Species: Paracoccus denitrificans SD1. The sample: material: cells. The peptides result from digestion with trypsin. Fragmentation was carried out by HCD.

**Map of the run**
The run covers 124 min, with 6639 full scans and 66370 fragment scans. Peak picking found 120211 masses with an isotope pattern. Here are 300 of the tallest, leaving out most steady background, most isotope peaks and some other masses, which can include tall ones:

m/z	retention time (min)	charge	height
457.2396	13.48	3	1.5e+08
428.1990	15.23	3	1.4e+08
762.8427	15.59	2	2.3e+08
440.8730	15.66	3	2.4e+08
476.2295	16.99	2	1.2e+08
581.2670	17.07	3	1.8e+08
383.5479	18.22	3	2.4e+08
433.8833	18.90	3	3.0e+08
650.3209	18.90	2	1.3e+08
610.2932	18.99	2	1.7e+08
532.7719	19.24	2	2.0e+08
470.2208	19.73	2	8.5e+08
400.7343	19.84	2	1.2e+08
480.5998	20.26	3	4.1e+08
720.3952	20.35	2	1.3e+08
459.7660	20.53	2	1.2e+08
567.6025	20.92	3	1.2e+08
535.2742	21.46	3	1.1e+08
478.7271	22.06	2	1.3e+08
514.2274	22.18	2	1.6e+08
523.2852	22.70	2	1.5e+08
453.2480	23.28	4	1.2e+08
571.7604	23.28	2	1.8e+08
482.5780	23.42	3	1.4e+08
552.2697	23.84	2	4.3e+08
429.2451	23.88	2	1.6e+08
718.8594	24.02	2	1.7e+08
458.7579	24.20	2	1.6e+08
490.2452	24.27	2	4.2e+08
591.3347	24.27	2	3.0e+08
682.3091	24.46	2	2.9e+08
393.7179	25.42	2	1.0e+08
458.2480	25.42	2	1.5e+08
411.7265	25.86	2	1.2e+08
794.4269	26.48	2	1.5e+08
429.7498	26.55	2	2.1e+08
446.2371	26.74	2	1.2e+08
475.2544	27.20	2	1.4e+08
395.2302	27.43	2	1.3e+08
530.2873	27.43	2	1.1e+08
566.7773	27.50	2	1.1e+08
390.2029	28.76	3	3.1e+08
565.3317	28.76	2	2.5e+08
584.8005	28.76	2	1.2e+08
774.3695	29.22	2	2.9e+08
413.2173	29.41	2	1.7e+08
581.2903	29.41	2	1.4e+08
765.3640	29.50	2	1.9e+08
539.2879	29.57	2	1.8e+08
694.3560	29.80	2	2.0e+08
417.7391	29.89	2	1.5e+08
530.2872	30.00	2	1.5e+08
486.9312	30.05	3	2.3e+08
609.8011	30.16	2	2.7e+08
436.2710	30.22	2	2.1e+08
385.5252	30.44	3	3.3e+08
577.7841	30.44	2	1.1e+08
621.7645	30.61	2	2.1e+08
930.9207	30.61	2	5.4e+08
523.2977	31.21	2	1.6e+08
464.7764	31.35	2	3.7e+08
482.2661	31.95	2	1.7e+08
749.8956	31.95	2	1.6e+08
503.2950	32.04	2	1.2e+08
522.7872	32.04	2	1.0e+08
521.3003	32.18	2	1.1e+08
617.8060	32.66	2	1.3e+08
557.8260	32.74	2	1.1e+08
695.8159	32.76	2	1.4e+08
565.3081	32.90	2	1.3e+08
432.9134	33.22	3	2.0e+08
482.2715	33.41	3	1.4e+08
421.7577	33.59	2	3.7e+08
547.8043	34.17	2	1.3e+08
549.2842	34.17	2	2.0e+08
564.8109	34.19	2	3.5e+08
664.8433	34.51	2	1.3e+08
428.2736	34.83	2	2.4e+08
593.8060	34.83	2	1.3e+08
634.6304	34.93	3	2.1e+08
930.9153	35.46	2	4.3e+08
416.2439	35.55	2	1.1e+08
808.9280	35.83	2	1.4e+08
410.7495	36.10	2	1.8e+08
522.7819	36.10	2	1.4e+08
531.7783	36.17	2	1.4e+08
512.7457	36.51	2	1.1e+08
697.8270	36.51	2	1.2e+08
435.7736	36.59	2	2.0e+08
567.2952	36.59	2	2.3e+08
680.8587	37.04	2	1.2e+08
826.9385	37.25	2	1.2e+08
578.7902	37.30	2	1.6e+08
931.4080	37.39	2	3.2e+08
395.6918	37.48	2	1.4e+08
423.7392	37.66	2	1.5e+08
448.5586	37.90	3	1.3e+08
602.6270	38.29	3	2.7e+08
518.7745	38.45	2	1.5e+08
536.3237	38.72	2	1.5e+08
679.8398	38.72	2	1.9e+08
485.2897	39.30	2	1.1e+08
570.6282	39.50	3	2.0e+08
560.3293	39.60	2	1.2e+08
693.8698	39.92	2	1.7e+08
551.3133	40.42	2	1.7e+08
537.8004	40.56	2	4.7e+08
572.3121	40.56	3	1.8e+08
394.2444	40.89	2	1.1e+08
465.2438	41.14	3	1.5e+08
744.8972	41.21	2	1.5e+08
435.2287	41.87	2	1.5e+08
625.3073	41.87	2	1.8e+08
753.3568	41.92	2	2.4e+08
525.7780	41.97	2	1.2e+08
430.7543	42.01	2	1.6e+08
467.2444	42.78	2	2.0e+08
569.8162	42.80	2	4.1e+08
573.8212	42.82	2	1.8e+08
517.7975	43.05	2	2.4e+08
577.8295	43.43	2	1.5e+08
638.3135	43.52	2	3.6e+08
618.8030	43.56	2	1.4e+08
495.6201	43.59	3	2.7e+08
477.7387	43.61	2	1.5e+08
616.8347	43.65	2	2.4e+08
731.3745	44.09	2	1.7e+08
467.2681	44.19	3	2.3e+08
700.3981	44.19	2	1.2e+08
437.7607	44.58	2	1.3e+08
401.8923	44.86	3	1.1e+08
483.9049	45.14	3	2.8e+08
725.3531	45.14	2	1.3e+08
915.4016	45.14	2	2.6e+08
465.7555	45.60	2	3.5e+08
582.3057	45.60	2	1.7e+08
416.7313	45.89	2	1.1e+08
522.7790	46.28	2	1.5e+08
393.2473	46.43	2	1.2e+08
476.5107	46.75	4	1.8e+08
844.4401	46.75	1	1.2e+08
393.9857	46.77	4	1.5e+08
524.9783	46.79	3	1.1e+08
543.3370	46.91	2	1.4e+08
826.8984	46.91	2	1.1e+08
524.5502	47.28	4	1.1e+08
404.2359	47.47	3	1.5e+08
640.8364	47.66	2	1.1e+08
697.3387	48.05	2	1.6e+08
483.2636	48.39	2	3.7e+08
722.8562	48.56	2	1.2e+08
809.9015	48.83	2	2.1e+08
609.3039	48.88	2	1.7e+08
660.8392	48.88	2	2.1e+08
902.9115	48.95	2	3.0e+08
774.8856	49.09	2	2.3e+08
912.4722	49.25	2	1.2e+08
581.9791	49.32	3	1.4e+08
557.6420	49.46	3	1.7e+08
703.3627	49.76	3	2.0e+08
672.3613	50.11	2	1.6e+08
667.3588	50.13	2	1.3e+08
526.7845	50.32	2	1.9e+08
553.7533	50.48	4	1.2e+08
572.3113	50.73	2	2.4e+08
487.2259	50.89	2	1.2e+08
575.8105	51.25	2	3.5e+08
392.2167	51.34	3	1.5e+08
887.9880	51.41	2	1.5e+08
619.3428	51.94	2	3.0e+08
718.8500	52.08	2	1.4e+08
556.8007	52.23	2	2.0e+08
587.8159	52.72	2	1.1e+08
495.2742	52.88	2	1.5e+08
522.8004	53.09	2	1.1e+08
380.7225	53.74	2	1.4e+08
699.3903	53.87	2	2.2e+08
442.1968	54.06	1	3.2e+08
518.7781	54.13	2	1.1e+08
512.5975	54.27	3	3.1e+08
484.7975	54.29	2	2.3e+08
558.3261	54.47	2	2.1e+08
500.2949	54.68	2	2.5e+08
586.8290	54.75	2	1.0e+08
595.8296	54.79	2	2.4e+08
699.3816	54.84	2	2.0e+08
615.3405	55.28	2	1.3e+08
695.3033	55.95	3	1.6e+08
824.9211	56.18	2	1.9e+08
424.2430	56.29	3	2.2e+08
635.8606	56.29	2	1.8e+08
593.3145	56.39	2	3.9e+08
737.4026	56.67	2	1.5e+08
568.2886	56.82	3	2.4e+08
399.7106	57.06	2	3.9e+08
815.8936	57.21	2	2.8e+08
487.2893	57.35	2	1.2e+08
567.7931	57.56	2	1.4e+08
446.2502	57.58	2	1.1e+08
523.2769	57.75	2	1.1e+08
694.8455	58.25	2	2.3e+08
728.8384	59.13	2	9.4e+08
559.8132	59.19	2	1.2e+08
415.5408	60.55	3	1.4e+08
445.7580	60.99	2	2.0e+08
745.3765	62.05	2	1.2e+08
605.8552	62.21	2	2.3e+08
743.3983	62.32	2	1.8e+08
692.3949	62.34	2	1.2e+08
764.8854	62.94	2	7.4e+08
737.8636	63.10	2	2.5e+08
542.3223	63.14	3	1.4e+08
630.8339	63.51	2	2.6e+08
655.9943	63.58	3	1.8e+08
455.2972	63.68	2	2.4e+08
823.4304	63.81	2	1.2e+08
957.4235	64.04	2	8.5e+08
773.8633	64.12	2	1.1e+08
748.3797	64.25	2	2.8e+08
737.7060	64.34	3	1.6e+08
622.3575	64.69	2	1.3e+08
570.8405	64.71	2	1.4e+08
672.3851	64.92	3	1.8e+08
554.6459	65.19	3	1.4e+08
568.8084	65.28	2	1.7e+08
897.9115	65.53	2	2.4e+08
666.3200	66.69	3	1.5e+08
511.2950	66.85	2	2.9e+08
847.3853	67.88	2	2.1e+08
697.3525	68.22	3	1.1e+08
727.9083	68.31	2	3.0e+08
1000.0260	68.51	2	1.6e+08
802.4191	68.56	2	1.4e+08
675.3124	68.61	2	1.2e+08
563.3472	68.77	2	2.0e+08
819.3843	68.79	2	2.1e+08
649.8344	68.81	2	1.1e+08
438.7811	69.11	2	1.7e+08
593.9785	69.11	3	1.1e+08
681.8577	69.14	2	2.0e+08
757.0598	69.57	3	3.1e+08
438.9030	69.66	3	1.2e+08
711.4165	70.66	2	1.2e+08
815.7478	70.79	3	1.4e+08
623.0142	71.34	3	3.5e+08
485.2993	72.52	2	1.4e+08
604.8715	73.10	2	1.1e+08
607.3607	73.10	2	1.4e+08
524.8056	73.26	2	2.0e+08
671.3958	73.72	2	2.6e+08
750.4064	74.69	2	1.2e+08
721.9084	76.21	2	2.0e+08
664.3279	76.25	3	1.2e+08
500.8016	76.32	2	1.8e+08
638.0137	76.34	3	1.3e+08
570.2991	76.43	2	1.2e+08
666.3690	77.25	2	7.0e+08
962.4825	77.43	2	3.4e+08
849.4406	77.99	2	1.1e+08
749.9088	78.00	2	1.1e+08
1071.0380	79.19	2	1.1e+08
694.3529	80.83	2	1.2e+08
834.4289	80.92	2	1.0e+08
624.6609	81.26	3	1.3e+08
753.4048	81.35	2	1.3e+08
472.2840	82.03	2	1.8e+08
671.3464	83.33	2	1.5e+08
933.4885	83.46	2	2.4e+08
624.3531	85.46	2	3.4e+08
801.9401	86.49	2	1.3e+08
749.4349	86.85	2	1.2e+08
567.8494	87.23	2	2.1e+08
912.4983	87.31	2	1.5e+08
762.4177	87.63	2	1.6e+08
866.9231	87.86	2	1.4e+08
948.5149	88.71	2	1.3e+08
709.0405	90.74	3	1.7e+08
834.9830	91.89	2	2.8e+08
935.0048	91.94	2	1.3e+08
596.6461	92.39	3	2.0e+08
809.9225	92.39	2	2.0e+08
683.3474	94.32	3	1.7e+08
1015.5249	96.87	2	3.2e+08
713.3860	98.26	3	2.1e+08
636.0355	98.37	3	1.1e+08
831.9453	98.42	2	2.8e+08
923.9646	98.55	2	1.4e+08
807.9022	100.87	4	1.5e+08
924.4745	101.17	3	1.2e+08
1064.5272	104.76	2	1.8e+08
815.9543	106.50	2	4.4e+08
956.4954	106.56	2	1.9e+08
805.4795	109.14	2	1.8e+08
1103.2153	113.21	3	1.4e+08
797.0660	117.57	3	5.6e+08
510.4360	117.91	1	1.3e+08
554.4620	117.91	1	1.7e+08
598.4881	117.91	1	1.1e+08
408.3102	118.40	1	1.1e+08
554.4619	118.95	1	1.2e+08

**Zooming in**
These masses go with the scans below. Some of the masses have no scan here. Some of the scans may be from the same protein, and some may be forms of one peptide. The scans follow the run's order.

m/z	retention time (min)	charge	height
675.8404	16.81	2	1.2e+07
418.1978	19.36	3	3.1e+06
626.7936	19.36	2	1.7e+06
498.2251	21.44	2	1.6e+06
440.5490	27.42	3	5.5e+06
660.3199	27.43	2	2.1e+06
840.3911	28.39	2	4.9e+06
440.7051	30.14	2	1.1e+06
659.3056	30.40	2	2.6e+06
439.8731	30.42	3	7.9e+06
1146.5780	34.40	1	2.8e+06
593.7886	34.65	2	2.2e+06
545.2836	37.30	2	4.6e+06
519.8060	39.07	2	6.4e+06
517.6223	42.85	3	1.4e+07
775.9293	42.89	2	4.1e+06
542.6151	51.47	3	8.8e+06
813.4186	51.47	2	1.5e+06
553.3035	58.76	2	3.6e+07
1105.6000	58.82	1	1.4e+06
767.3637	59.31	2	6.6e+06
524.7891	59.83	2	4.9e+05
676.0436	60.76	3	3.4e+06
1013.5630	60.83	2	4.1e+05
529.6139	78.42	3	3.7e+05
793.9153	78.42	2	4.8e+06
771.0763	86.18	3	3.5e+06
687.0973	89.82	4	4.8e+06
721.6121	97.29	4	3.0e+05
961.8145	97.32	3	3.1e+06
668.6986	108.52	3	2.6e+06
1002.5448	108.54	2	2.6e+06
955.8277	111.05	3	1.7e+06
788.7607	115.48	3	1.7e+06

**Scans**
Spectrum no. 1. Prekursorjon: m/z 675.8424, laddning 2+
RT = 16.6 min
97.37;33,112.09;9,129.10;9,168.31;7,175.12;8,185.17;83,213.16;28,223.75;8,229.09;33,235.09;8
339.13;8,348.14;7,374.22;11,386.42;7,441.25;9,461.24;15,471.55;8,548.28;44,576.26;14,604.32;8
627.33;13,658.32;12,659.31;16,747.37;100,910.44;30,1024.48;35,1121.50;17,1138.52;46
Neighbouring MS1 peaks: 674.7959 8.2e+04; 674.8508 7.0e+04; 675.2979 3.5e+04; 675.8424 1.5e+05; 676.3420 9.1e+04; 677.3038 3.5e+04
Ion assignments: y1 +R = 175.12, y4 +GAA = 374.22, y5 +S = 461.24, y6 +S = 548.28, y8 +AQ = 747.37, y9 +Y = 910.44, y10 +N = 1024.48, y11 +N = 1138.52, b2 +VI = 213.16, b4 +NN = 441.25, b5 +Y = 604.32, y7-17 = 659.31, y11-17 = 1121.50, b6-17 = 658.32, a2 = 185.17, int. NN = 229.09, immonium R-17 = 112.09
Rank 1: VINNYAQSSGAAR
Match confidence: very strong

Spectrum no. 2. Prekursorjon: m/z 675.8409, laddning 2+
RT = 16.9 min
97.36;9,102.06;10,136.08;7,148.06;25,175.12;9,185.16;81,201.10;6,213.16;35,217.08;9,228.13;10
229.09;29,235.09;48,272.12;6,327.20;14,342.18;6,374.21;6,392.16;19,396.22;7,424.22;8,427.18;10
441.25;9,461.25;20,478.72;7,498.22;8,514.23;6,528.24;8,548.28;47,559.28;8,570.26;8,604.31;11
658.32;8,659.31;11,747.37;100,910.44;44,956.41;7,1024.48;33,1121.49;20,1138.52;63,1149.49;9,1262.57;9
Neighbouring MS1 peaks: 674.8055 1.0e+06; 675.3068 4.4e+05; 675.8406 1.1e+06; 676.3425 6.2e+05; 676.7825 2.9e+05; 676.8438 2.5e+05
The same precursor as scan 1 and at about the same time. Shared peaks include scan 1's y1, y4, y5, y6, y8, y9, y10 and y11.
Ion assignments: y1 +R = 175.12, y4 +GAA = 374.21, y5 +S = 461.25, y6 +S = 548.28, y8 +AQ = 747.37, y9 +Y = 910.44, y10 +N = 1024.48, y11 +N = 1138.52, b2 +VI = 213.16, b3 +N = 327.20, b4 +N = 441.25, b5 +Y = 604.31, y7-17 = 659.31, y11-17 = 1121.49, b4-17 = 424.22, b6-17 = 658.32, a2 = 185.16, int. NN-28 = 201.10, int. IN = 228.13, int. NN = 229.09, int. INN = 342.18, int. NNY = 392.16, immonium Y = 136.08
Rank 1: VINNYAQSSGAAR
Match confidence: very strong

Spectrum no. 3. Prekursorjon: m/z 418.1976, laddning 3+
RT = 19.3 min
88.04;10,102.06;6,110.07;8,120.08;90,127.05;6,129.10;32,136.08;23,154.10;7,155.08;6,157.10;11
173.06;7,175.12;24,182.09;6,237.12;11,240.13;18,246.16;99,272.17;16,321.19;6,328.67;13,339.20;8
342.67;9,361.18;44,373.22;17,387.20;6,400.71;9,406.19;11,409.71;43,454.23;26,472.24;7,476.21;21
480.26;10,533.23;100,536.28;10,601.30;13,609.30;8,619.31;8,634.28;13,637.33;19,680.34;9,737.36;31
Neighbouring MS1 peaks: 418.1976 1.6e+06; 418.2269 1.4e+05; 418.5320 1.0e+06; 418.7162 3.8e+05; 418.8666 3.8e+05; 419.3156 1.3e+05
Ion assignments: y1 +R = 175.12, y2 +A = 246.16, y3 +D = 361.18, y4 +D = 476.21, y5 +G = 533.23, y6 +T = 634.28, b4 = 472.24, b5 +F = 619.31, b2-18 = 240.13, b3-18 = 339.20, b4-18 = 454.23, b5-18 = 601.30, a1 = 102.06, int. GD = 173.06, immonium D = 88.04, immonium F = 120.08
Rank 1: EKVDFTGDDAR
Match confidence: very strong
Probable co-eluting peptide: VGAEFTGR/2 at m/z 418.72, with b2 = 157.10, y4 = 480.26, y5 = 609.30, y6 = 680.34, y7 = 737.36

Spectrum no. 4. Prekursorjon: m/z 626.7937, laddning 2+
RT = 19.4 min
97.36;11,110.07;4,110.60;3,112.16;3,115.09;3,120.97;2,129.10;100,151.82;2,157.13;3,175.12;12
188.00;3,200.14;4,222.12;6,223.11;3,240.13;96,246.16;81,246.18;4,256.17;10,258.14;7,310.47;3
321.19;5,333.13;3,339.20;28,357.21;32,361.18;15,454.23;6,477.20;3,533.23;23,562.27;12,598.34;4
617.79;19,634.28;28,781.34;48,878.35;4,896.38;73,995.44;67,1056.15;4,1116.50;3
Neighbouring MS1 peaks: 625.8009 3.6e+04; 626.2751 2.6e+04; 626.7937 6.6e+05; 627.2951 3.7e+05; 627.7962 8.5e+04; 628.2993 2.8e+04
The same neutral mass as scan 3, at another charge and at about the same time. Shared peaks include that scan's y1, y2, y3, y5 and y6.
Ion assignments: y1 +R = 175.12, y2 +A = 246.16, y3 +D = 361.18, y5 +GD = 533.23, y6 +T = 634.28, y7 +F = 781.34, y8 +D = 896.38, y9 +V = 995.44, y10(2+) +K = 562.27, b2 +EK = 258.14, b3 +V = 357.21, b2-18 = 240.13, b3-18 = 339.20, b4-18 = 454.23, parent-18(2+) = 617.79
Rank 1: EKVDFTGDDAR
Match confidence: very strong

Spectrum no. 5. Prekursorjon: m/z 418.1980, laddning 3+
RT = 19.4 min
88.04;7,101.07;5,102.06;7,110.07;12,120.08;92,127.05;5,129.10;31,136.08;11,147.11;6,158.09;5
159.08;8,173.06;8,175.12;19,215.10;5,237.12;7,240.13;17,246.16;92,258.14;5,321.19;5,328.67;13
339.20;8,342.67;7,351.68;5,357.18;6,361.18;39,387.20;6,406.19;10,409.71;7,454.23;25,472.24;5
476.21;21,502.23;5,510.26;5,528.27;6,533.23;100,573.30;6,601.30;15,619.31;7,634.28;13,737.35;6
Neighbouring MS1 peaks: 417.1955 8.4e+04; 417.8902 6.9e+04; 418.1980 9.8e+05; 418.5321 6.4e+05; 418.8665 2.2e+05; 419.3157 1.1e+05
Same neutral mass as scan 4, at another charge and at about the same time. Shared peaks include scan 4's b2, y1, y2, y3, y5 and y6.
Ion assignments: y1 +R = 175.12, y2 +A = 246.16, y3 +D = 361.18, y4 +D = 476.21, y5 +G = 533.23, y6 +T = 634.28, b2 +EK = 258.14, b4 +VD = 472.24, b5 +F = 619.31, y1-17 = 158.09, b2-18 = 240.13, b3-18 = 339.20, b4-18 = 454.23, b5-18 = 601.30, b6-18(2+) = 351.68, a1 = 102.06, int. TG = 159.08, int. GD = 173.06, int. VD = 215.10, immonium D = 88.04, immonium F = 120.08
Rank 1: EKVDFTGDDAR
Match confidence: very strong

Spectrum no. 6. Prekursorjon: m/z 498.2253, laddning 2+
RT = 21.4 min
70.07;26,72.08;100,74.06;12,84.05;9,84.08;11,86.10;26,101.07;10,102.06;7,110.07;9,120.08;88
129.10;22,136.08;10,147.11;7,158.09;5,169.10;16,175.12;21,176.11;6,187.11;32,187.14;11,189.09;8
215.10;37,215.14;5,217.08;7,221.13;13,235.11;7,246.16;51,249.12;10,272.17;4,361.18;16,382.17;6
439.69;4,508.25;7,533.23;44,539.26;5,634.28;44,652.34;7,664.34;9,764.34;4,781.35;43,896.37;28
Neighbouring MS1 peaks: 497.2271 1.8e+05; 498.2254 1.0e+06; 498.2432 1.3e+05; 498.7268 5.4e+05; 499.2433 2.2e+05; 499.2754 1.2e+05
Relative to scan 3, this peptide measures about 257.13 Da lighter. Shared peaks include scan 3's y1, y2, y3, y5 and y6. Moved by the same mass: scan 3's b4 to 215.10 (b2 here).
Ion assignments: y1 +R = 175.12, y2 +A = 246.16, y3 +D = 361.18, y5 +GD = 533.23, y6 +T = 634.28, y7 +F = 781.35, y8 +D = 896.37, b2 +VD = 215.10, y1-17 = 158.09, y7-18(2+) = 382.17, y8-18(2+) = 439.69, a2 = 187.11, int. FT-28 = 221.13, int. FT = 249.12, immonium V = 72.08, immonium T = 74.06, immonium F = 120.08
Rank 1: VDFTGDDAR
Match confidence: very strong

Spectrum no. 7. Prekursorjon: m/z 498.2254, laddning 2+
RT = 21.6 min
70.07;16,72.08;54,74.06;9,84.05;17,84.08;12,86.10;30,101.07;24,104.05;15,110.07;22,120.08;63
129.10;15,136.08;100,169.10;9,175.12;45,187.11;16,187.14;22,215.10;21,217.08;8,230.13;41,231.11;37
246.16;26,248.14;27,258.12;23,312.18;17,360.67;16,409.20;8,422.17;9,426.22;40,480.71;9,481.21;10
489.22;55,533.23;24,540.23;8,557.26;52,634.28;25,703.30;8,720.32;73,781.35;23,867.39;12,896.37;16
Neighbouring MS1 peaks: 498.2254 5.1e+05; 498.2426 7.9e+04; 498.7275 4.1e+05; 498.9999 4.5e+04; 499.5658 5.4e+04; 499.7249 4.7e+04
The same precursor as scan 6 and at about the same time. The peaks in common include scan 6's b2, y1, y2, y5, y6, y7 and y8.
Ion assignments: y1 +R = 175.12, y2 +A = 246.16, y5 +GDD = 533.23, y6 +T = 634.28, y7 +F = 781.35, y8 +D = 896.37, b2 +VD = 215.10, a2 = 187.11, parent-18(2+) = 489.22, immonium V = 72.08, immonium T = 74.06, immonium F = 120.08
Rank 1: VDFTGDDAR
Match confidence: very strong

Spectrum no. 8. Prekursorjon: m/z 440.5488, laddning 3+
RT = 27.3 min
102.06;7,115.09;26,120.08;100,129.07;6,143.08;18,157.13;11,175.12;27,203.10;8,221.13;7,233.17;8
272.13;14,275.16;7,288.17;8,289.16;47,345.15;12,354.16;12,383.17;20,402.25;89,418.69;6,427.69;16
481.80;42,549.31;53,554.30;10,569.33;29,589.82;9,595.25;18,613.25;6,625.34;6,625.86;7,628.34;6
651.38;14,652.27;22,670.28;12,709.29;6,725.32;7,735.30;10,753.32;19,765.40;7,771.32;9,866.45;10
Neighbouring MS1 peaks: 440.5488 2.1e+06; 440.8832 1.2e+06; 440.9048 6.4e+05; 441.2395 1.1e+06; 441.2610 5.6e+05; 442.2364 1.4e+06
Ion assignments: y1 +R = 175.12, y2 +N = 289.16, y3 +L = 402.25, y4 +F = 549.31, y4(2+) = 275.16, b5 = 613.25, b6 +G = 670.28, b7 +T = 771.32, y2-17 = 272.13, b3-18 = 383.17, b5-18 = 595.25, b6-18 = 652.27, b7-18 = 753.32, a1 = 102.06, immonium F = 120.08
Rank 1: EDRPDGTFLNR
Match confidence: very strong

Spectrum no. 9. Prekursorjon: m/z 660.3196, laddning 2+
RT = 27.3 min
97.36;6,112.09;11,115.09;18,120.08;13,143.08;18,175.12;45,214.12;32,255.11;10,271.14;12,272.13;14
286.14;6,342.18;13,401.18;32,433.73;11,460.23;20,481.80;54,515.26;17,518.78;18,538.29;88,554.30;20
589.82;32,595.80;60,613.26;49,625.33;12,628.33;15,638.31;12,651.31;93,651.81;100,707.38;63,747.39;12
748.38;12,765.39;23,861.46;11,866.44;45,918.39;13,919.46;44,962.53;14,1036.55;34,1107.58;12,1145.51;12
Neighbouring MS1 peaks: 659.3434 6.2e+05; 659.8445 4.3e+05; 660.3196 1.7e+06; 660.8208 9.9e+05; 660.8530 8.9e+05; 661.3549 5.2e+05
Ion assignments: y1 +R = 175.12, y6 = 707.38, y8 +PD = 919.46, y8(2+) = 460.23, y9(2+) +R = 538.29, y10(2+) +D = 595.80, b3 +EDR = 401.18, b5 +PD = 613.26, b8 +GTF = 918.39, b10 +LN = 1145.51, y2-17 = 272.13, parent-18(2+) = 651.31, parent-17(2+) = 651.81, immonium R-17 = 112.09, immonium F = 120.08
Rank 1: EDRPDGTFLNR
Match confidence: very strong

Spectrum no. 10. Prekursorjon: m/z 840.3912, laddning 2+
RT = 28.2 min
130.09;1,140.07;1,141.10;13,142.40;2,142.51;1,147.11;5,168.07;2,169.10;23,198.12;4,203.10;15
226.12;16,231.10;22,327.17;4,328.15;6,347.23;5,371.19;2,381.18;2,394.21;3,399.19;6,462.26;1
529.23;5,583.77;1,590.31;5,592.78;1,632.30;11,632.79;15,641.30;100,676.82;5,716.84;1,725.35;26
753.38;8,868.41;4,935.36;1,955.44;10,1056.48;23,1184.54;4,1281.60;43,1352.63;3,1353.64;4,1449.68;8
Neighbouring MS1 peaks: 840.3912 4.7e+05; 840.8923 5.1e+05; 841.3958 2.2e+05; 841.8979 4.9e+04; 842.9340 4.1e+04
Ion assignments: y1 +K = 147.11, y3 +SI = 347.23, y4 +D = 462.26, y6 +GA = 590.31, y7 +Y = 753.38, y8 +D = 868.41, y9 +S = 955.44, y10 +T = 1056.48, y11 +Q = 1184.54, y12 +P = 1281.60, y12(2+) = 641.30, y13 +A = 1352.63, y13(2+) = 676.82, y14 +P = 1449.68, b2 +TE = 231.10, b3 +P = 328.15, b4 +A = 399.19, b7 +PQT = 725.35, y1-17 = 130.09, y11-18(2+) = 583.77, y12-18(2+) = 632.30, y12-17(2+) = 632.79, y14-17(2+) = 716.84, b4-18 = 381.18, a2 = 203.10, a4 = 371.19, int. PA-28 = 141.10, int. PA = 169.10, int. PQ-28 = 198.12, int. PQ = 226.12, int. PQT = 327.17, int. PAPQ = 394.21, int. PQTSD = 529.23, y13+i = 1353.64
Rank 1: TEPAPQTSDYGADSIK
Match confidence: very strong

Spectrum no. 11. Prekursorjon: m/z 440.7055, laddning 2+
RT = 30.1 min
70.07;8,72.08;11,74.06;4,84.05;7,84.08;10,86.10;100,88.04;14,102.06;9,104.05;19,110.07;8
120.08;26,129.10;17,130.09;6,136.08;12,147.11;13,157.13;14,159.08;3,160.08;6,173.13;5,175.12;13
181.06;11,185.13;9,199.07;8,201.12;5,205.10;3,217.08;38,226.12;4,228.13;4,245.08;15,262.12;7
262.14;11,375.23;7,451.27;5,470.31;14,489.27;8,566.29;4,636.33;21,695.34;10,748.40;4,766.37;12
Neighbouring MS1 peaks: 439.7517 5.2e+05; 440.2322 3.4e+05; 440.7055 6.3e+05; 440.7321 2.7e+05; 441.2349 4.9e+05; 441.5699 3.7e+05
Ion assignments: y1 +K = 147.11, y2 +D = 262.14, y3 +L = 375.23, y4 +N = 489.27, y5 +F = 636.33, b2 +DE = 245.08, y1-18 = 129.10, y1-17 = 130.09, a1 = 88.04, a2 = 217.08, int. NL = 228.13, int. FN = 262.12, immonium E-18 = 84.05, immonium K-17 = 84.08, immonium L/I = 86.10, immonium E = 102.06, immonium F = 120.08
Rank 1: DEFNLDK
Match confidence: very strong

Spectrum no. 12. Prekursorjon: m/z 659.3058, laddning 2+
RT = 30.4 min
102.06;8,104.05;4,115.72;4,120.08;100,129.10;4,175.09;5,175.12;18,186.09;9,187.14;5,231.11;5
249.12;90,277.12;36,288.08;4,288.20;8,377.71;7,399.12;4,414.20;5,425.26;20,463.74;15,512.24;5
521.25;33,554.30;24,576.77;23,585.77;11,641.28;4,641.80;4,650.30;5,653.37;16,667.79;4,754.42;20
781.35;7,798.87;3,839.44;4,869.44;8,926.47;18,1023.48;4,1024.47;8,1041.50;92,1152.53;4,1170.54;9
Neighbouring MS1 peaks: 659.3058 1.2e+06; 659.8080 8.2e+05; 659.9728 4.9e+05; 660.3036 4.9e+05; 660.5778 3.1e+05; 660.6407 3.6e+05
Ion assignments: y1 +R = 175.12, y2 +L = 288.20, y3 +H = 425.26, y4 +E = 554.30, y5 +V = 653.37, y6 +T = 754.42, y6(2+) = 377.71, y7 +D = 869.44, y8 +G = 926.47, y8(2+) = 463.74, y9 +N[+0.9840] = 1041.50, y9(2+) = 521.25, y10 +E = 1170.54, y10(2+) = 585.77, b2 +FE = 277.12, y9-18 = 1023.48, y9-17 = 1024.47, y9-18(2+) = 512.24, y10-18 = 1152.53, y10-18(2+) = 576.77, a2 = 249.12, parent-18(2+) = 650.30, int. N[+0.9840]GD = 288.08, immonium E = 102.06, immonium F = 120.08
Rank 1: FEN[+0.9840]GDTVEHLR
Match confidence: very strong

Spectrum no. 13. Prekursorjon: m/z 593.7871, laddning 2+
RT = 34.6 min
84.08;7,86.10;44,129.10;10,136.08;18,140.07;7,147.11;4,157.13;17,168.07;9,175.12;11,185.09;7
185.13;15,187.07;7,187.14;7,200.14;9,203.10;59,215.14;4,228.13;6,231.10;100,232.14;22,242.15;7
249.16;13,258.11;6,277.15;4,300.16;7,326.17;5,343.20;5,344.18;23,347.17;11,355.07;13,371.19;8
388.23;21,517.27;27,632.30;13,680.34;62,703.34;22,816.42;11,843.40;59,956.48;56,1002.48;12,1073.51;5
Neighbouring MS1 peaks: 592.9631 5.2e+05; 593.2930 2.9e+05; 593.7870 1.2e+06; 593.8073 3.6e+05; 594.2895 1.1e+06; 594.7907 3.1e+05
Ion assignments: y1 +R = 175.12, y4 +GGV = 388.23, y5 +E = 517.27, y6 +Y = 680.34, y7 +Y = 843.40, y8 +L = 956.48, b2 +TE = 231.10, b3 +L = 344.18, b3-18 = 326.17, a2 = 203.10, int. EG = 187.07, int. LY-28 = 249.16, int. LY = 277.15, immonium L/I = 86.10, immonium Y = 136.08
Rank 1: TELYYEGGVR
Match confidence: strong

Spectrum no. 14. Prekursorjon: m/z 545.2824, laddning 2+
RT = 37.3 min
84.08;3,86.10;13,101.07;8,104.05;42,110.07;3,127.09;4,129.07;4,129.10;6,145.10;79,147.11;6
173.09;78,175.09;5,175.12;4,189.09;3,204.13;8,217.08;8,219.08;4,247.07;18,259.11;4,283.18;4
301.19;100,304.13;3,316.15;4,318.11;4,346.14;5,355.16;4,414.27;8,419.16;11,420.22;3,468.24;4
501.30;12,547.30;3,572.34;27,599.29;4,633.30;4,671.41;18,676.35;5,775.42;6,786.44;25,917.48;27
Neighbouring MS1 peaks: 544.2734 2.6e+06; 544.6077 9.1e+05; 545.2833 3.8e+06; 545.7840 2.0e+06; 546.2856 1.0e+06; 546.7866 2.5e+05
Ion assignments: y1 +K = 147.11, y2 +G = 204.13, y3 +P = 301.19, y4 +L = 414.27, y5 +S = 501.30, y6 +A = 572.34, y7 +V = 671.41, y8 +D = 786.44, y9 +M = 917.48, b2 +TA = 173.09, b3 +M = 304.13, b4 +D = 419.16, y1-18 = 129.10, y3-18 = 283.18, a2 = 145.10, int. MD-28 = 219.08, int. MD = 247.07, int. AMD = 318.11, int. MDV = 346.14, immonium K-17 = 84.08, immonium L/I = 86.10, immonium M = 104.05
Rank 1: TAMDVASLPGK
Match confidence: very strong

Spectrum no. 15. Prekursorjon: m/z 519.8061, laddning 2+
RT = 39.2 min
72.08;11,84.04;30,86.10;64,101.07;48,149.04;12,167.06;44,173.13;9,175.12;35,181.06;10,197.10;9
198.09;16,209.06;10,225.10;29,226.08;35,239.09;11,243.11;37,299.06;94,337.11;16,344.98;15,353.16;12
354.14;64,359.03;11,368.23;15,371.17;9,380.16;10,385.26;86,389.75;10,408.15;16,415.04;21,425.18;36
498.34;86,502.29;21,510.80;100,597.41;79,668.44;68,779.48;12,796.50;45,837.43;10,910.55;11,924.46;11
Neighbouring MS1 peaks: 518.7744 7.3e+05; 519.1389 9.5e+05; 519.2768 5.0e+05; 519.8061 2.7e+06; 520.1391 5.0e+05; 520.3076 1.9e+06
Ion assignments: y1 +R = 175.12, y3 +PL = 385.26, y4 +L = 498.34, y5 +V = 597.41, y6 +A = 668.44, y7 +Q = 796.50, y8 +N = 910.55, b2 +QN = 243.11, b3 +Q = 371.17, y3-17 = 368.23, y7-17 = 779.48, b2-18 = 225.10, b2-17 = 226.08, b3-18 = 353.16, b3-17 = 354.14, b4-17 = 425.18, a1 = 101.07, parent-18(2+) = 510.80, immonium V = 72.08, immonium Q-17 = 84.04, immonium L/I = 86.10
Rank 1: QNQAVLPLR
Match confidence: very strong

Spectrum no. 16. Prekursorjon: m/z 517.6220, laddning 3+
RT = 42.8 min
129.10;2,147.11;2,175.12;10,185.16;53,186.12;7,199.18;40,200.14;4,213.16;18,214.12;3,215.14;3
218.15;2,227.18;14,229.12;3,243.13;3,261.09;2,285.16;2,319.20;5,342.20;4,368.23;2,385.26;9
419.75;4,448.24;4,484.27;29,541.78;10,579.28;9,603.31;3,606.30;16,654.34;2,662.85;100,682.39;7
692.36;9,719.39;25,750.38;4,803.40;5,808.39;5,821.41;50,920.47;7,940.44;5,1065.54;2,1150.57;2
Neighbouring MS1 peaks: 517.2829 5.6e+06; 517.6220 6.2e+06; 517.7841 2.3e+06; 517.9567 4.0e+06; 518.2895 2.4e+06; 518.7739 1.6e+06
Ion assignments: y1 +R = 175.12, y3 +PL = 385.26, y6 +PAE = 682.39, y7(2+) +R = 419.75, y8(2+) +E = 484.27, y9(2+) +D = 541.78, y10(2+) +E = 606.30, y11(2+) +L = 662.85, y12(2+) +I = 719.39, b2 +II = 227.18, y3-17 = 368.23, y9-17 = 1065.54, y11-17(2+) = 654.34, a2 = 199.18, int. LE-28 = 215.14, int. LE = 243.13
Rank 1: IILEDERPAEPLR
Match confidence: very strong
Probable co-eluting peptide: LVELMETAK/2 at m/z 517.28, with y1 = 147.11, b2 = 213.16, y2 = 218.15, y3 = 319.20, b3 = 342.20, y4 = 448.24, y5 = 579.28, y6 = 692.36, y7 = 821.41, y8 = 920.47

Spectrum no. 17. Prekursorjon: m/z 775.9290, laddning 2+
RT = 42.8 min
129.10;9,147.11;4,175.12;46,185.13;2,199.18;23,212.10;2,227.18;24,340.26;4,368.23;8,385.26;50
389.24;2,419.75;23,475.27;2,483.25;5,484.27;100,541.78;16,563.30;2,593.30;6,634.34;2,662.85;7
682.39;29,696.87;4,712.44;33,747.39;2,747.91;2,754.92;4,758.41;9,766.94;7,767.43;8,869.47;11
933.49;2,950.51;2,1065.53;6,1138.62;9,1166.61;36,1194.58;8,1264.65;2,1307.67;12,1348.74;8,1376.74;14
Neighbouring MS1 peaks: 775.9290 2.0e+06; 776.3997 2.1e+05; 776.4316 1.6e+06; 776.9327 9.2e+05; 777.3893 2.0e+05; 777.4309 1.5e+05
Same neutral mass as scan 16, at another charge and at about the same time. The peaks in common include that scan's b2, y1, y3, y6, y7(2+), y8(2+), y9(2+) and y11(2+).
Ion assignments: y1 +R = 175.12, y3 +PL = 385.26, y6 +PAE = 682.39, y7(2+) +R = 419.75, y8(2+) +E = 484.27, y9(2+) +D = 541.78, y11(2+) +LE = 662.85, b2 +II = 227.18, b3 +L = 340.26, b7 = 869.47, b10 +PAE = 1166.61, b12 +PL = 1376.74, y3-17 = 368.23, y8-17 = 950.51, y8-18(2+) = 475.27, y9-17 = 1065.53, y10-17 = 1194.58, a2 = 199.18, a10 = 1138.62, a12 = 1348.74
Rank 1: IILEDERPAEPLR
Match confidence: very strong

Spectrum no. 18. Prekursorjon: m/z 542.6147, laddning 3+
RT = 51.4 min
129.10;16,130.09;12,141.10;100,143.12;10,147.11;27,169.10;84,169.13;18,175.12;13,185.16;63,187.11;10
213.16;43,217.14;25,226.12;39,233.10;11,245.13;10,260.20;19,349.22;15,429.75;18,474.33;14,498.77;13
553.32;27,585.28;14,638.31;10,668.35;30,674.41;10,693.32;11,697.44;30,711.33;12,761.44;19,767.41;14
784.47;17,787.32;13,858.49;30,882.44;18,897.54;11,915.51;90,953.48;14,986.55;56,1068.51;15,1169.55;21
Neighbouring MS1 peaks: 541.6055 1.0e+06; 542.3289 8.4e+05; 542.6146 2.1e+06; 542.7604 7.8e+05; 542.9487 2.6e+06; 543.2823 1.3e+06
Ion assignments: y1 +R = 175.12, y5 = 553.32, y6 +D = 668.35, y7 +V = 767.41, y8 +D = 882.44, y9 +A = 953.48, y10 +D = 1068.51, y11 +T = 1169.55, y11(2+) = 585.28, b2 +IV = 213.16, a2 = 185.16
Rank 1: IVIMTDADVDGAHIR
Match confidence: very strong

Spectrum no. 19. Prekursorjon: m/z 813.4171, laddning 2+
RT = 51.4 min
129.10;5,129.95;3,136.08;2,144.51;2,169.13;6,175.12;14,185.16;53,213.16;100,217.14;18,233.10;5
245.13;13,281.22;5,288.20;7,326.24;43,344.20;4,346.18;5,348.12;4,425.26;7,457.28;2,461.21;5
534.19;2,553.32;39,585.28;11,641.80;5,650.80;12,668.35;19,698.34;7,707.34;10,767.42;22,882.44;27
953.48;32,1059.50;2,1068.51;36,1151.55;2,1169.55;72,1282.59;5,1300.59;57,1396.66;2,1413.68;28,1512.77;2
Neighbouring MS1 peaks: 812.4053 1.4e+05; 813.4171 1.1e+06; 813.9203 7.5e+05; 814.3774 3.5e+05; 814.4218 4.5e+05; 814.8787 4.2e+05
The same neutral mass as scan 18, at another charge and at about the same time. The peaks in common include scan 18's y5, y6, y7, y8, y9, y10, y11 and y11(2+).
Ion assignments: y1 +R = 175.12, y2 +I = 288.20, y3 +H = 425.26, y5 +GA = 553.32, y6 +D = 668.35, y7 +V = 767.42, y8 +D = 882.44, y9 +A = 953.48, y10 +D = 1068.51, y11 +T = 1169.55, y11(2+) = 585.28, y12 +M = 1300.59, y12(2+) = 650.80, y13 +I = 1413.68, y13(2+) = 707.34, b2 +IV = 213.16, b3 +I = 326.24, b4 +M = 457.28, y11-18 = 1151.55, y12-18 = 1282.59, y12-18(2+) = 641.80, y13-17 = 1396.66, y13-18(2+) = 698.34, a2 = 185.16, int. IM-28 = 217.14, int. MT = 233.10, int. IM = 245.13, int. VIM = 344.20, int. IMT = 346.18, int. MTD = 348.12, int. IMTD = 461.21
Rank 1: IVIMTDADVDGAHIR
Match confidence: very strong

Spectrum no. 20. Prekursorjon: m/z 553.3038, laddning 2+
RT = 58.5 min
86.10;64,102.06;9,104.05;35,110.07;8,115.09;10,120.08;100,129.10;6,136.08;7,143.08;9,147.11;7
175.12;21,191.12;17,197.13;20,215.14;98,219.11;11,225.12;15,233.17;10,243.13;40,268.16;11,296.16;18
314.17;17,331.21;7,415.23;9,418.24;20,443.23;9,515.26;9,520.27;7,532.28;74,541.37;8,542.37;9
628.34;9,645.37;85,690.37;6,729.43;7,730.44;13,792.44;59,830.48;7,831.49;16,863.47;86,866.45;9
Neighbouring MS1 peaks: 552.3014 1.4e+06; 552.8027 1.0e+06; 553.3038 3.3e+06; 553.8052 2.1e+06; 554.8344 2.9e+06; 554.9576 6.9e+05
Ion assignments: y1 +R = 175.12, y3 +GV = 331.21, y4 +S = 418.24, y5 +N = 532.28, y6 +L = 645.37, y7 +F = 792.44, y8 +A = 863.47, b2 +EL = 243.13, b3 +A = 314.17, y5-17 = 515.26, y6-17 = 628.34, b2-18 = 225.12, b3-18 = 296.16, b4-18 = 443.23, a1 = 102.06, a2 = 215.14, int. AF-28 = 191.12, int. AF = 219.11, immonium L/I = 86.10, immonium F = 120.08
Rank 1: ELAFLNSGVR
Match confidence: very strong

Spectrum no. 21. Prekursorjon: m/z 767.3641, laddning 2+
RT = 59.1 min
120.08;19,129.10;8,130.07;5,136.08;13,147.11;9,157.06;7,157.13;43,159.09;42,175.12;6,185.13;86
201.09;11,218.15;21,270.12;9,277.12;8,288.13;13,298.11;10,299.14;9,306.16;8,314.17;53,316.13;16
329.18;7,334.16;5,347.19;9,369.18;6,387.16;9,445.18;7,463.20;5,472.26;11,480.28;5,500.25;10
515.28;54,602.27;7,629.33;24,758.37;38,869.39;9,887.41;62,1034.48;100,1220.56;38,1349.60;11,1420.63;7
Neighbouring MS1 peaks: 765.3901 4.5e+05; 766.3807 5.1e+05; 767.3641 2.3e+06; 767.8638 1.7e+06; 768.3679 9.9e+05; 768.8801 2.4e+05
Ion assignments: y1 +K = 147.11, y2 +A = 218.15, y3 +E = 347.19, y5 +PA = 515.28, y6 +N = 629.33, y7 +E = 758.37, y8 +E = 887.41, y9 +F = 1034.48, y10 +W = 1220.56, y11 +E = 1349.60, y12 +A = 1420.63, b2 +LA = 185.13, b3 +E = 314.17, b4 +W = 500.25, y1-18 = 129.10, y3-18 = 329.18, y6-18(2+) = 306.16, y8-18 = 869.39, y10-17(2+) = 602.27, a2 = 157.13, a4 = 472.26, int. AE = 201.09, int. FE = 277.12, int. EW-28 = 288.13, int. EW = 316.13, int. WF = 334.16, int. AEW = 387.16, int. EWF-18 = 445.18, int. EWF = 463.20, immonium F = 120.08, immonium W = 159.09
Rank 1: LAEWFEENPAEAK
Match confidence: very strong

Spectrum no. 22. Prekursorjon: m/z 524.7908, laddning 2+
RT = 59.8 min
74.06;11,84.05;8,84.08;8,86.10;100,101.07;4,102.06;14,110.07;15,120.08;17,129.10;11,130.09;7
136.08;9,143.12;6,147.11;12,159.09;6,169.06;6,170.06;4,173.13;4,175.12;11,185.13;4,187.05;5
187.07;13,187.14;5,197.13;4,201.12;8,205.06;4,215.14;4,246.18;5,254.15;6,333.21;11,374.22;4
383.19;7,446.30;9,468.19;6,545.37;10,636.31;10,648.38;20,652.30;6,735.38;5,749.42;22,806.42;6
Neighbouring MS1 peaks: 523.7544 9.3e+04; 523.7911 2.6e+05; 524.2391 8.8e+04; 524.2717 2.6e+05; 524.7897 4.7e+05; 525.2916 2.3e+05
Ion assignments: y1 +K = 147.11, y2 +V = 246.18, y3 +S = 333.21, y4 +L = 446.30, y5 +V = 545.37, y6 +C = 648.38, y7 +T = 749.42, b2 +EG = 187.07, y1-18 = 129.10, y1-17 = 130.09, b2-18 = 169.06, b4-18 = 383.19, a1 = 102.06, int. LS-28 = 173.13, int. TC-18 = 187.05, int. LT-28 = 187.14, int. LT-18 = 197.13, int. LS = 201.12, int. TC = 205.06, int. LT = 215.14, immonium T = 74.06, immonium E-18 = 84.05, immonium K-17 = 84.08, immonium L/I = 86.10
Rank 1: EGLTCVLSVK
Match confidence: strong
Probable co-eluting peptide: HGTNLEIAVFDQAR/3 at m/z 524.27, with y1 = 175.12, y3 = 374.22, y5 = 636.31, b6 = 652.30, y6 = 735.38, y7 = 806.42

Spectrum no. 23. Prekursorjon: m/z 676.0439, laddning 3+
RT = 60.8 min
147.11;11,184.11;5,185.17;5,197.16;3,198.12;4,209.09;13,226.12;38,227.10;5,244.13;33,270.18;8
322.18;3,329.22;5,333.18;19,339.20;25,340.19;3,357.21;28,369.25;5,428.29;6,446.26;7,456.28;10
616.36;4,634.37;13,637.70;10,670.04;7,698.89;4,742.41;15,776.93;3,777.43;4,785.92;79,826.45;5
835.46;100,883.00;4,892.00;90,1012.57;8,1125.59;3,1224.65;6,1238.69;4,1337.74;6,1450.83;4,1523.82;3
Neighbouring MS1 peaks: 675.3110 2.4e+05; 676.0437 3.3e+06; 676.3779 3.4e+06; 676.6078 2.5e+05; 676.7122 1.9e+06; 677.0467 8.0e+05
Ion assignments: y1 +K = 147.11, y3 +GE = 333.18, y4 +I = 446.26, y6 +GL = 616.36, y10 = 1012.57, y12(2+) +VR = 634.37, y13(2+) +E = 698.89, y14(2+) +S = 742.41, y15(2+) +S = 785.92, y16(2+) +V = 835.46, y17(2+) +L = 892.00, y18(3+) +K = 637.70, b2 +DK = 244.13, b3 +L = 357.21, b4 +V = 456.28, y17-18(2+) = 883.00, b2-18 = 226.12, b2-17 = 227.10, b3-18 = 339.20, b3-17 = 340.19, a3 = 329.22, a4 = 428.29, parent-18(3+) = 670.04
Rank 1: DKLVSSEVRPAVEGLIGEK
Match confidence: very strong

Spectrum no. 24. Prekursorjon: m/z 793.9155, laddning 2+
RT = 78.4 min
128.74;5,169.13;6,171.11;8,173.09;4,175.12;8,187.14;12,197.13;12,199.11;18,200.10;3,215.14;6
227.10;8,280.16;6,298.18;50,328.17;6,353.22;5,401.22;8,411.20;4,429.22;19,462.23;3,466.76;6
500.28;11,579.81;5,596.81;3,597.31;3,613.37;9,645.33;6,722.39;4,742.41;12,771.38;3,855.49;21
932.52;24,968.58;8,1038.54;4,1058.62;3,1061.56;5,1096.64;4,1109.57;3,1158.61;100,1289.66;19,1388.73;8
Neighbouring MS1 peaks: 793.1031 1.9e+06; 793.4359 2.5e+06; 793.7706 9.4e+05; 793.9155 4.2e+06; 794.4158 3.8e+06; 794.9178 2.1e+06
Ion assignments: y1 +R = 175.12, y4 +TGE = 462.23, y6 +FI = 722.39, y8 +PI = 932.52, y8(2+) = 466.76, y9 +E = 1061.56, y10 +P = 1158.61, y10(2+) = 579.81, y11 +M = 1289.66, y11(2+) = 645.33, y12 +V = 1388.73, b2 +TP = 199.11, b3 +V = 298.18, b4 +M = 429.22, b3-18 = 280.16, b4-18 = 411.20, a2 = 171.11, a4 = 401.22, int. PV-28 = 169.13, int. PV = 197.13, int. PE = 227.10, int. PVM = 328.17
Rank 1: TPVMPEPIFITGER
Match confidence: very strong
Probable co-eluting peptide: TIYQHAGPGLATAQIIELPVER/3 at m/z 793.10, with b2 = 215.14, y4 = 500.28, y5 = 613.37, y6 = 742.41, b7 = 771.38, y7 = 855.49, y8 = 968.58, b10 = 1038.54, y9 = 1096.64, b11 = 1109.57

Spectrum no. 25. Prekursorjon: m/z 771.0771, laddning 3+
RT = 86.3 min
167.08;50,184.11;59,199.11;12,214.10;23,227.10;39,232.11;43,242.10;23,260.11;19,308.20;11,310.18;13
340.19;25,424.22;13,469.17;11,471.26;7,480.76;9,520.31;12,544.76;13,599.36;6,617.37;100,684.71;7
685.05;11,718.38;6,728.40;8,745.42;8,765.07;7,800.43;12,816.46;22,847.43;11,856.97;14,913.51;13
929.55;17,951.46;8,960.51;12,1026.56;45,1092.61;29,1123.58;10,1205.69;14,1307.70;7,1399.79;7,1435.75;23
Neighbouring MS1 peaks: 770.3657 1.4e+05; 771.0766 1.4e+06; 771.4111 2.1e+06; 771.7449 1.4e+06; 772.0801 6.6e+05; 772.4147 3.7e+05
Ion assignments: y2 +YK = 310.18, y4 +PL = 520.31, y5 +P = 617.37, y6 +Q = 745.42, y7 +A = 816.46, y8 +I = 929.55, y9 +Y = 1092.61, y10 +L = 1205.69, y14(2+) = 800.43, y15(2+) +I = 856.97, y16(2+) +L = 913.51, y18(2+) +PE = 1026.56, y18(3+) = 684.71, b2 +QM = 260.11, y6-17 = 728.40, b2-18 = 242.10, b4-17 = 469.17, b9-18 = 951.46, b10-18(2+) = 544.76, a2 = 232.11, parent-18(3+) = 765.07, int. PE-28 = 199.11, int. PE = 227.10, int. PPL = 308.20, int. PEL = 340.19, int. PPLY = 471.26, y18(3+)+i = 685.05
Rank 1: QMPELIEAGHLYIAQPPLYK
Match confidence: very strong

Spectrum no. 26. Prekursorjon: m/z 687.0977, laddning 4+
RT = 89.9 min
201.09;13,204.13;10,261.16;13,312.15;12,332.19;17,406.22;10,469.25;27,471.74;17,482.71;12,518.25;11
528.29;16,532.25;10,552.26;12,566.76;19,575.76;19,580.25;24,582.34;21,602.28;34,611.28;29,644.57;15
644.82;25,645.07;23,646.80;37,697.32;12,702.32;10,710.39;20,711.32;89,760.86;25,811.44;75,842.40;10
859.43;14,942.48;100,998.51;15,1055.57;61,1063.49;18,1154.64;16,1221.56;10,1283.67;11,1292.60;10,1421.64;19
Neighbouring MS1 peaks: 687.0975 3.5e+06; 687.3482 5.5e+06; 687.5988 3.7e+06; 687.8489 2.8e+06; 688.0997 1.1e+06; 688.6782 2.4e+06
Ion assignments: y2 +GK = 204.13, y3 +G = 261.16, y4 +A = 332.19, y5 +H = 469.25, y6 +L = 582.34, y7 +Q = 710.39, y8 +T = 811.44, y8(2+) = 406.22, y9 +M = 942.48, y9(2+) = 471.74, y10 +I = 1055.57, y10(2+) = 528.29, y11 +V = 1154.64, y12 +E = 1283.67, y20(2+) = 998.51, y25(4+) = 644.57, int. AE = 201.09, int. PVD = 312.15, int. PVDMH = 580.25, y25(4+)+i = 644.82, y25(4+)+2i = 645.07
Rank 1: GIPVDMHPTEGVSAAEVIMTQLHAGGK
Match confidence: strong

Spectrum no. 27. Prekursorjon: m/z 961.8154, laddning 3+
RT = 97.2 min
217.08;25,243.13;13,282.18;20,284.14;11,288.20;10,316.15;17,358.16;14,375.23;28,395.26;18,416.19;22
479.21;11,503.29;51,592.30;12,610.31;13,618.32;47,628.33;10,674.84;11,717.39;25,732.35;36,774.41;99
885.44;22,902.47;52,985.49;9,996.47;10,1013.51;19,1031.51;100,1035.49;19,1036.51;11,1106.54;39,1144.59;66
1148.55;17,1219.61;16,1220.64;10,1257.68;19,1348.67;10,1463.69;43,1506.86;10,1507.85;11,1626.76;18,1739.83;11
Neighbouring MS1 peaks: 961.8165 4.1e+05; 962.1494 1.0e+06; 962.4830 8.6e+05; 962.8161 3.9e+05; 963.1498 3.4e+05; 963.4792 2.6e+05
Ion assignments: y2 +LR = 288.20, y3 +S = 375.23, y5 +GA = 503.29, y6 +D = 618.32, y7 +V = 717.39, y8 +G = 774.41, y9 +Q = 902.47, y10 +E = 1031.51, y11 +I = 1144.59, y12 +L = 1257.68, b2 +SE = 217.08, b3 +V = 316.15, b4 +Y = 479.21, b5 +L = 592.30, b9 = 1035.49, b10 +A = 1106.54, b11 +L = 1219.61, b11(2+) = 610.31, b12 +E = 1348.67, b12(2+) = 674.84, b13 +D = 1463.69, b13(2+) = 732.35, b14 +Y = 1626.76, b15 +L = 1739.83, y9-17 = 885.44, y10-18 = 1013.51, int. LE = 243.13, int. LED = 358.16
Rank 1: SEVYLKDEAALEDYLIEQGVDGASLR
Match confidence: very strong

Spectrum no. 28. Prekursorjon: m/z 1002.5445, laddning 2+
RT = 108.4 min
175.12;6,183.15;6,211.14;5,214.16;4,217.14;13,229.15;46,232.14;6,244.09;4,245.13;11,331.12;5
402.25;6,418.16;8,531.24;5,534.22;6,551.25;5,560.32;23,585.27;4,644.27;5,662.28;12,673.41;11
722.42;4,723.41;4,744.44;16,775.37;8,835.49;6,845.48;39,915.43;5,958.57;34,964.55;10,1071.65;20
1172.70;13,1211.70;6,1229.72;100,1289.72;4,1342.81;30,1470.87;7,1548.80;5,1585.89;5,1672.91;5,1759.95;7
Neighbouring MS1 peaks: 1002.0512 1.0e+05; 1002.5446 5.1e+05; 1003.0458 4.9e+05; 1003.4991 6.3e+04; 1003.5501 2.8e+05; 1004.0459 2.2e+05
Ion assignments: y1 +R = 175.12, y2 +G = 232.14, y4 +GI = 402.25, y6 +GT = 560.32, y7 +L = 673.41, y8 +A = 744.44, y9 +T = 845.48, y10 +I = 958.57, y11 +L = 1071.65, y12 +T = 1172.70, y13 +G = 1229.72, y14 +I = 1342.81, y15 +Q = 1470.87, y16 +D = 1585.89, y17 +S = 1672.91, y18 +S = 1759.95, b2 +ML = 245.13, b5 +SSD = 534.22, b6 +Q = 662.28, b7 +I = 775.37, y13-18 = 1211.70, b6-18 = 644.27, b9-18 = 915.43, a2 = 217.14, int. DQ = 244.09, int. SDQ = 331.12, int. SSDQ = 418.16
Rank 1: MLSSDQIGTLITALGTGIGR
Match confidence: very strong

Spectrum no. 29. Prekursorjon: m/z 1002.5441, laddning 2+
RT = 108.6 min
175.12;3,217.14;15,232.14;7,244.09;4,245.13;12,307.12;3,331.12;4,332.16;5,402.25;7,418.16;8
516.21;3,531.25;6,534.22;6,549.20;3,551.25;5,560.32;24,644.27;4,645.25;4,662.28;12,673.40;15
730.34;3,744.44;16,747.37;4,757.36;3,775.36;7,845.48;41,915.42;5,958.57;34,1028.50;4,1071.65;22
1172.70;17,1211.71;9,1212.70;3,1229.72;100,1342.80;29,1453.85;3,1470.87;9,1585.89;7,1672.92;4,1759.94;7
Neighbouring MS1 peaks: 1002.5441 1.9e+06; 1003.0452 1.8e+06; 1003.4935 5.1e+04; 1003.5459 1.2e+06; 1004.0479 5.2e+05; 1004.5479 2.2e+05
The same precursor as scan 28 and at about the same time. Recurring here: that scan's y11, y12, y13, y14, y15, y16, y17 and y18.
Ion assignments: y1 +R = 175.12, y2 +G = 232.14, y4 +GI = 402.25, y6 +GT = 560.32, y7 +L = 673.40, y8 +A = 744.44, y9 +T = 845.48, y10 +I = 958.57, y11 +L = 1071.65, y12 +T = 1172.70, y13 +G = 1229.72, y14 +I = 1342.80, y15 +Q = 1470.87, y16 +D = 1585.89, y17 +S = 1672.92, y18 +S = 1759.94, b2 +ML = 245.13, b3 +S = 332.16, b5 +SD = 534.22, b6 +Q = 662.28, b7 +I = 775.36, y13-18 = 1211.71, y13-17 = 1212.70, y15-17 = 1453.85, b5-18 = 516.21, b6-18 = 644.27, b6-17 = 645.25, b7-18 = 757.36, b9-18 = 915.42, b10-18 = 1028.50, a2 = 217.14, a7 = 747.37, int. DQ = 244.09, int. SDQ = 331.12, int. SSDQ = 418.16
Rank 1: MLSSDQIGTLITALGTGIGR
Match confidence: very strong

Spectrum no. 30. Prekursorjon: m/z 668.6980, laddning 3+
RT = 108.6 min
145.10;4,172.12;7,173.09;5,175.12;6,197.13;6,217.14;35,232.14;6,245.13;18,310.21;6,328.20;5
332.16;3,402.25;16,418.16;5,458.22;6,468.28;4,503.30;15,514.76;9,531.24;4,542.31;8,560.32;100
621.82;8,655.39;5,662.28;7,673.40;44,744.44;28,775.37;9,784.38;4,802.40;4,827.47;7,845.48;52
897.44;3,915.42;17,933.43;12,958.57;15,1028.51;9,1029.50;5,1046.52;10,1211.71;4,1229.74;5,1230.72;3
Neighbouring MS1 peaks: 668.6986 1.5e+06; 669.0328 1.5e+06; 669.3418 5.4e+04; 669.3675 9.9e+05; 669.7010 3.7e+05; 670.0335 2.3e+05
The same neutral mass as scan 29, at another charge and at about the same time. Recurring here: that scan's y1, y2, y4, y6, y7, y8, y9 and y10.
Ion assignments: y1 +R = 175.12, y2 +G = 232.14, y4 +GI = 402.25, y5 +T = 503.30, y6 +G = 560.32, y7 +L = 673.40, y8 +A = 744.44, y9 +T = 845.48, y10 +I = 958.57, b2 +ML = 245.13, b3 +S = 332.16, b6 +SDQ = 662.28, b7 +I = 775.37, b9 +GT = 933.43, b10 +L = 1046.52, y3-17 = 328.20, y6-18 = 542.31, y7-18 = 655.39, y9-18 = 827.47, y13-18 = 1211.71, b9-18 = 915.42, b10-18 = 1028.51, b10-17 = 1029.50, a2 = 217.14, int. TA-28 = 145.10, int. TA = 173.09, int. SSDQ = 418.16
Rank 1: MLSSDQIGTLITALGTGIGR
Match confidence: very strong

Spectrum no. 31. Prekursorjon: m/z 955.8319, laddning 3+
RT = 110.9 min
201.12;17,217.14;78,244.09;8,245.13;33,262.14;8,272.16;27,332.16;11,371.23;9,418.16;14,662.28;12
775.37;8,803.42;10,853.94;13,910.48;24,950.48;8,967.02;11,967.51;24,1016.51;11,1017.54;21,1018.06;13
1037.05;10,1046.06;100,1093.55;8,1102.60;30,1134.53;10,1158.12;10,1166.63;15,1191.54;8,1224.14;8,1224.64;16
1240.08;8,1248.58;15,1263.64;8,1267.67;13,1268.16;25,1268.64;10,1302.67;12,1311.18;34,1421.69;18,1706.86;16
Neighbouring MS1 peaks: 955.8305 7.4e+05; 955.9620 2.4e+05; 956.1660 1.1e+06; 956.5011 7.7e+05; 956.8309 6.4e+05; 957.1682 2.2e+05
Relative to scan 28, this peptide measures about 861.40 Da heavier. Recurring here: that scan's b2, b6 and b7. Moved by the same mass: scan 28's y4 to 1263.64 (y11 here), y6 to 1421.69 (y13 here), y9 to 1706.86 (y16 here).
Ion assignments: y2 +DK = 262.14, y11 = 1263.64, y13 +GT = 1421.69, y15(2+) +AL = 803.42, y16 +T = 1706.86, y16(2+) = 853.94, y17(2+) +I = 910.48, y18(2+) +L = 967.02, y19(2+) +T = 1017.54, y20(2+) +G = 1046.06, y21(2+) +I = 1102.60, y22(2+) +Q = 1166.63, y23(2+) +D = 1224.14, y24(2+) +S = 1267.67, y25(2+) +S = 1311.18, b2 +ML = 245.13, b3 +S = 332.16, b6 +SDQ = 662.28, b7 +I = 775.37, b25(2+) = 1302.67, y20-18(2+) = 1037.05, y22-17(2+) = 1158.12, a2 = 217.14, int. LS = 201.12, int. DQ = 244.09, int. IGT = 272.16, int. SSDQ = 418.16, y23(2+)+i = 1224.64, y24(2+)+i = 1268.16
Rank 1: MLSSDQIGTLITALGTGIGRDEFNLDK
Match confidence: strong

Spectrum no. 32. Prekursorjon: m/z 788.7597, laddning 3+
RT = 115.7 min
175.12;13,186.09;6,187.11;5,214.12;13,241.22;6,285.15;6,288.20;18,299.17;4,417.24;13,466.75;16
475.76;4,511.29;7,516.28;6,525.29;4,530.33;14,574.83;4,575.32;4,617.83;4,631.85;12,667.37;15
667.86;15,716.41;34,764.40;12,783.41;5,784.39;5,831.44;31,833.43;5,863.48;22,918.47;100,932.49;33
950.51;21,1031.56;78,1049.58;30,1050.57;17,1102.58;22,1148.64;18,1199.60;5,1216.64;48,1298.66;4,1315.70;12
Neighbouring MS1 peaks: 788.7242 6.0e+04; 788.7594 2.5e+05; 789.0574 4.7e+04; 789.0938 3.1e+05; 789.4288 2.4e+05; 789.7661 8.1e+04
Ion assignments: y1 +R = 175.12, y2 +L = 288.20, y3 +E = 417.24, y4 +L = 530.33, y5 +W = 716.41, y6 +D = 831.44, y7 +S = 918.47, y8 +L = 1031.56, y8(2+) = 516.28, y9 +A = 1102.58, y10 +N = 1216.64, y11 +V = 1315.70, b2 +VS = 187.11, b9 = 764.40, b10 +V = 863.48, b11 +S = 950.51, b11(2+) = 475.76, b12 +V = 1049.58, b12(2+) = 525.29, b13 +V = 1148.64, b13(2+) = 574.83, b14(2+) +N = 631.85, b15(2+) +A = 667.37, y10-17 = 1199.60, y11-17 = 1298.66, b11-18 = 932.49, b11-18(2+) = 466.75, int. NA = 186.09, int. VN = 214.12, int. VNA = 285.15, int. NAL = 299.17, b15(2+)+i = 667.86
Rank 1: VSGGLHGVGVSVVNALSDWLELR
Match confidence: very strong

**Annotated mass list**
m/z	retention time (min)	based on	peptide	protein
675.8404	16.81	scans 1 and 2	VINNYAQSSGAAR	gyrB
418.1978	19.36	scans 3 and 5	EKVDFTGDDAR	gyrB
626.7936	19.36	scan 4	EKVDFTGDDAR	gyrB
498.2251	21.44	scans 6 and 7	VDFTGDDAR	gyrB
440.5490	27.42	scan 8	EDRPDGTFLNR	gyrB
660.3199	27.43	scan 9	EDRPDGTFLNR	gyrB
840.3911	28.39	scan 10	TEPAPQTSDYGADSIK	gyrB
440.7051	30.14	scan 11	DEFNLDK	gyrB
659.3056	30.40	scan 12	FEN[+0.9840]GDTVEHLR	gyrB
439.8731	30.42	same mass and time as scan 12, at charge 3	FEN[+0.9840]GDTVEHLR	gyrB
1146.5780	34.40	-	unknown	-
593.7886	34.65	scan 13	TELYYEGGVR	gyrB
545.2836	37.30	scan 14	TAMDVASLPGK	gyrB
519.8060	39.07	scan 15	QNQAVLPLR	gyrB
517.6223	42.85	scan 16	IILEDERPAEPLR	gyrB
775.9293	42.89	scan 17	IILEDERPAEPLR	gyrB
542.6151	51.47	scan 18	IVIMTDADVDGAHIR	gyrB
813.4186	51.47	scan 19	IVIMTDADVDGAHIR	gyrB
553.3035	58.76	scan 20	ELAFLNSGVR	gyrB
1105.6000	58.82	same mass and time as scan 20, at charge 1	ELAFLNSGVR	gyrB
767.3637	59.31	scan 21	LAEWFEENPAEAK	gyrB
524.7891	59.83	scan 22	EGLTCVLSVK	gyrB
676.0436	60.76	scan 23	DKLVSSEVRPAVEGLIGEK	gyrB
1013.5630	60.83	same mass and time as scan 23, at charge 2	DKLVSSEVRPAVEGLIGEK	gyrB
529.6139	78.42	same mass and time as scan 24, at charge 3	TPVMPEPIFITGER	gyrB
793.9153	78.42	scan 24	TPVMPEPIFITGER	gyrB
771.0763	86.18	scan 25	QMPELIEAGHLYIAQPPLYK	gyrB
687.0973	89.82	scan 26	GIPVDMHPTEGVSAAEVIMTQLHAGGK	gyrB
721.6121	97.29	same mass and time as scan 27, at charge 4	SEVYLKDEAALEDYLIEQGVDGASLR	gyrB
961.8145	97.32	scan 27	SEVYLKDEAALEDYLIEQGVDGASLR	gyrB
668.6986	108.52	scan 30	MLSSDQIGTLITALGTGIGR	gyrB
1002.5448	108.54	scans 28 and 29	MLSSDQIGTLITALGTGIGR	gyrB
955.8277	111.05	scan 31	MLSSDQIGTLITALGTGIGRDEFNLDK	gyrB
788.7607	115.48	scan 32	VSGGLHGVGVSVVNALSDWLELR	gyrB

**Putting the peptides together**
- Scans 1, 2, 3, 4, 5, 6, 7, 8, 9, 10, 11, 12, 13, 14, 15, 16, 17, 18, 19, 20, 21, 22, 23, 24, 25, 26, 27, 28, 29, 30, 31 and 32: 23 peptides of DNA gyrase subunit B (gyrB, A1AZ36). These scans cover residues 2-17, 83-109, 117-139, 151-161, 183-193, 206-238, 249-262, 307-319, 321-341, 353-384, 411-421, 454-462, 476-502, 508-522, 532-551 and 557-582 of its 812 residues.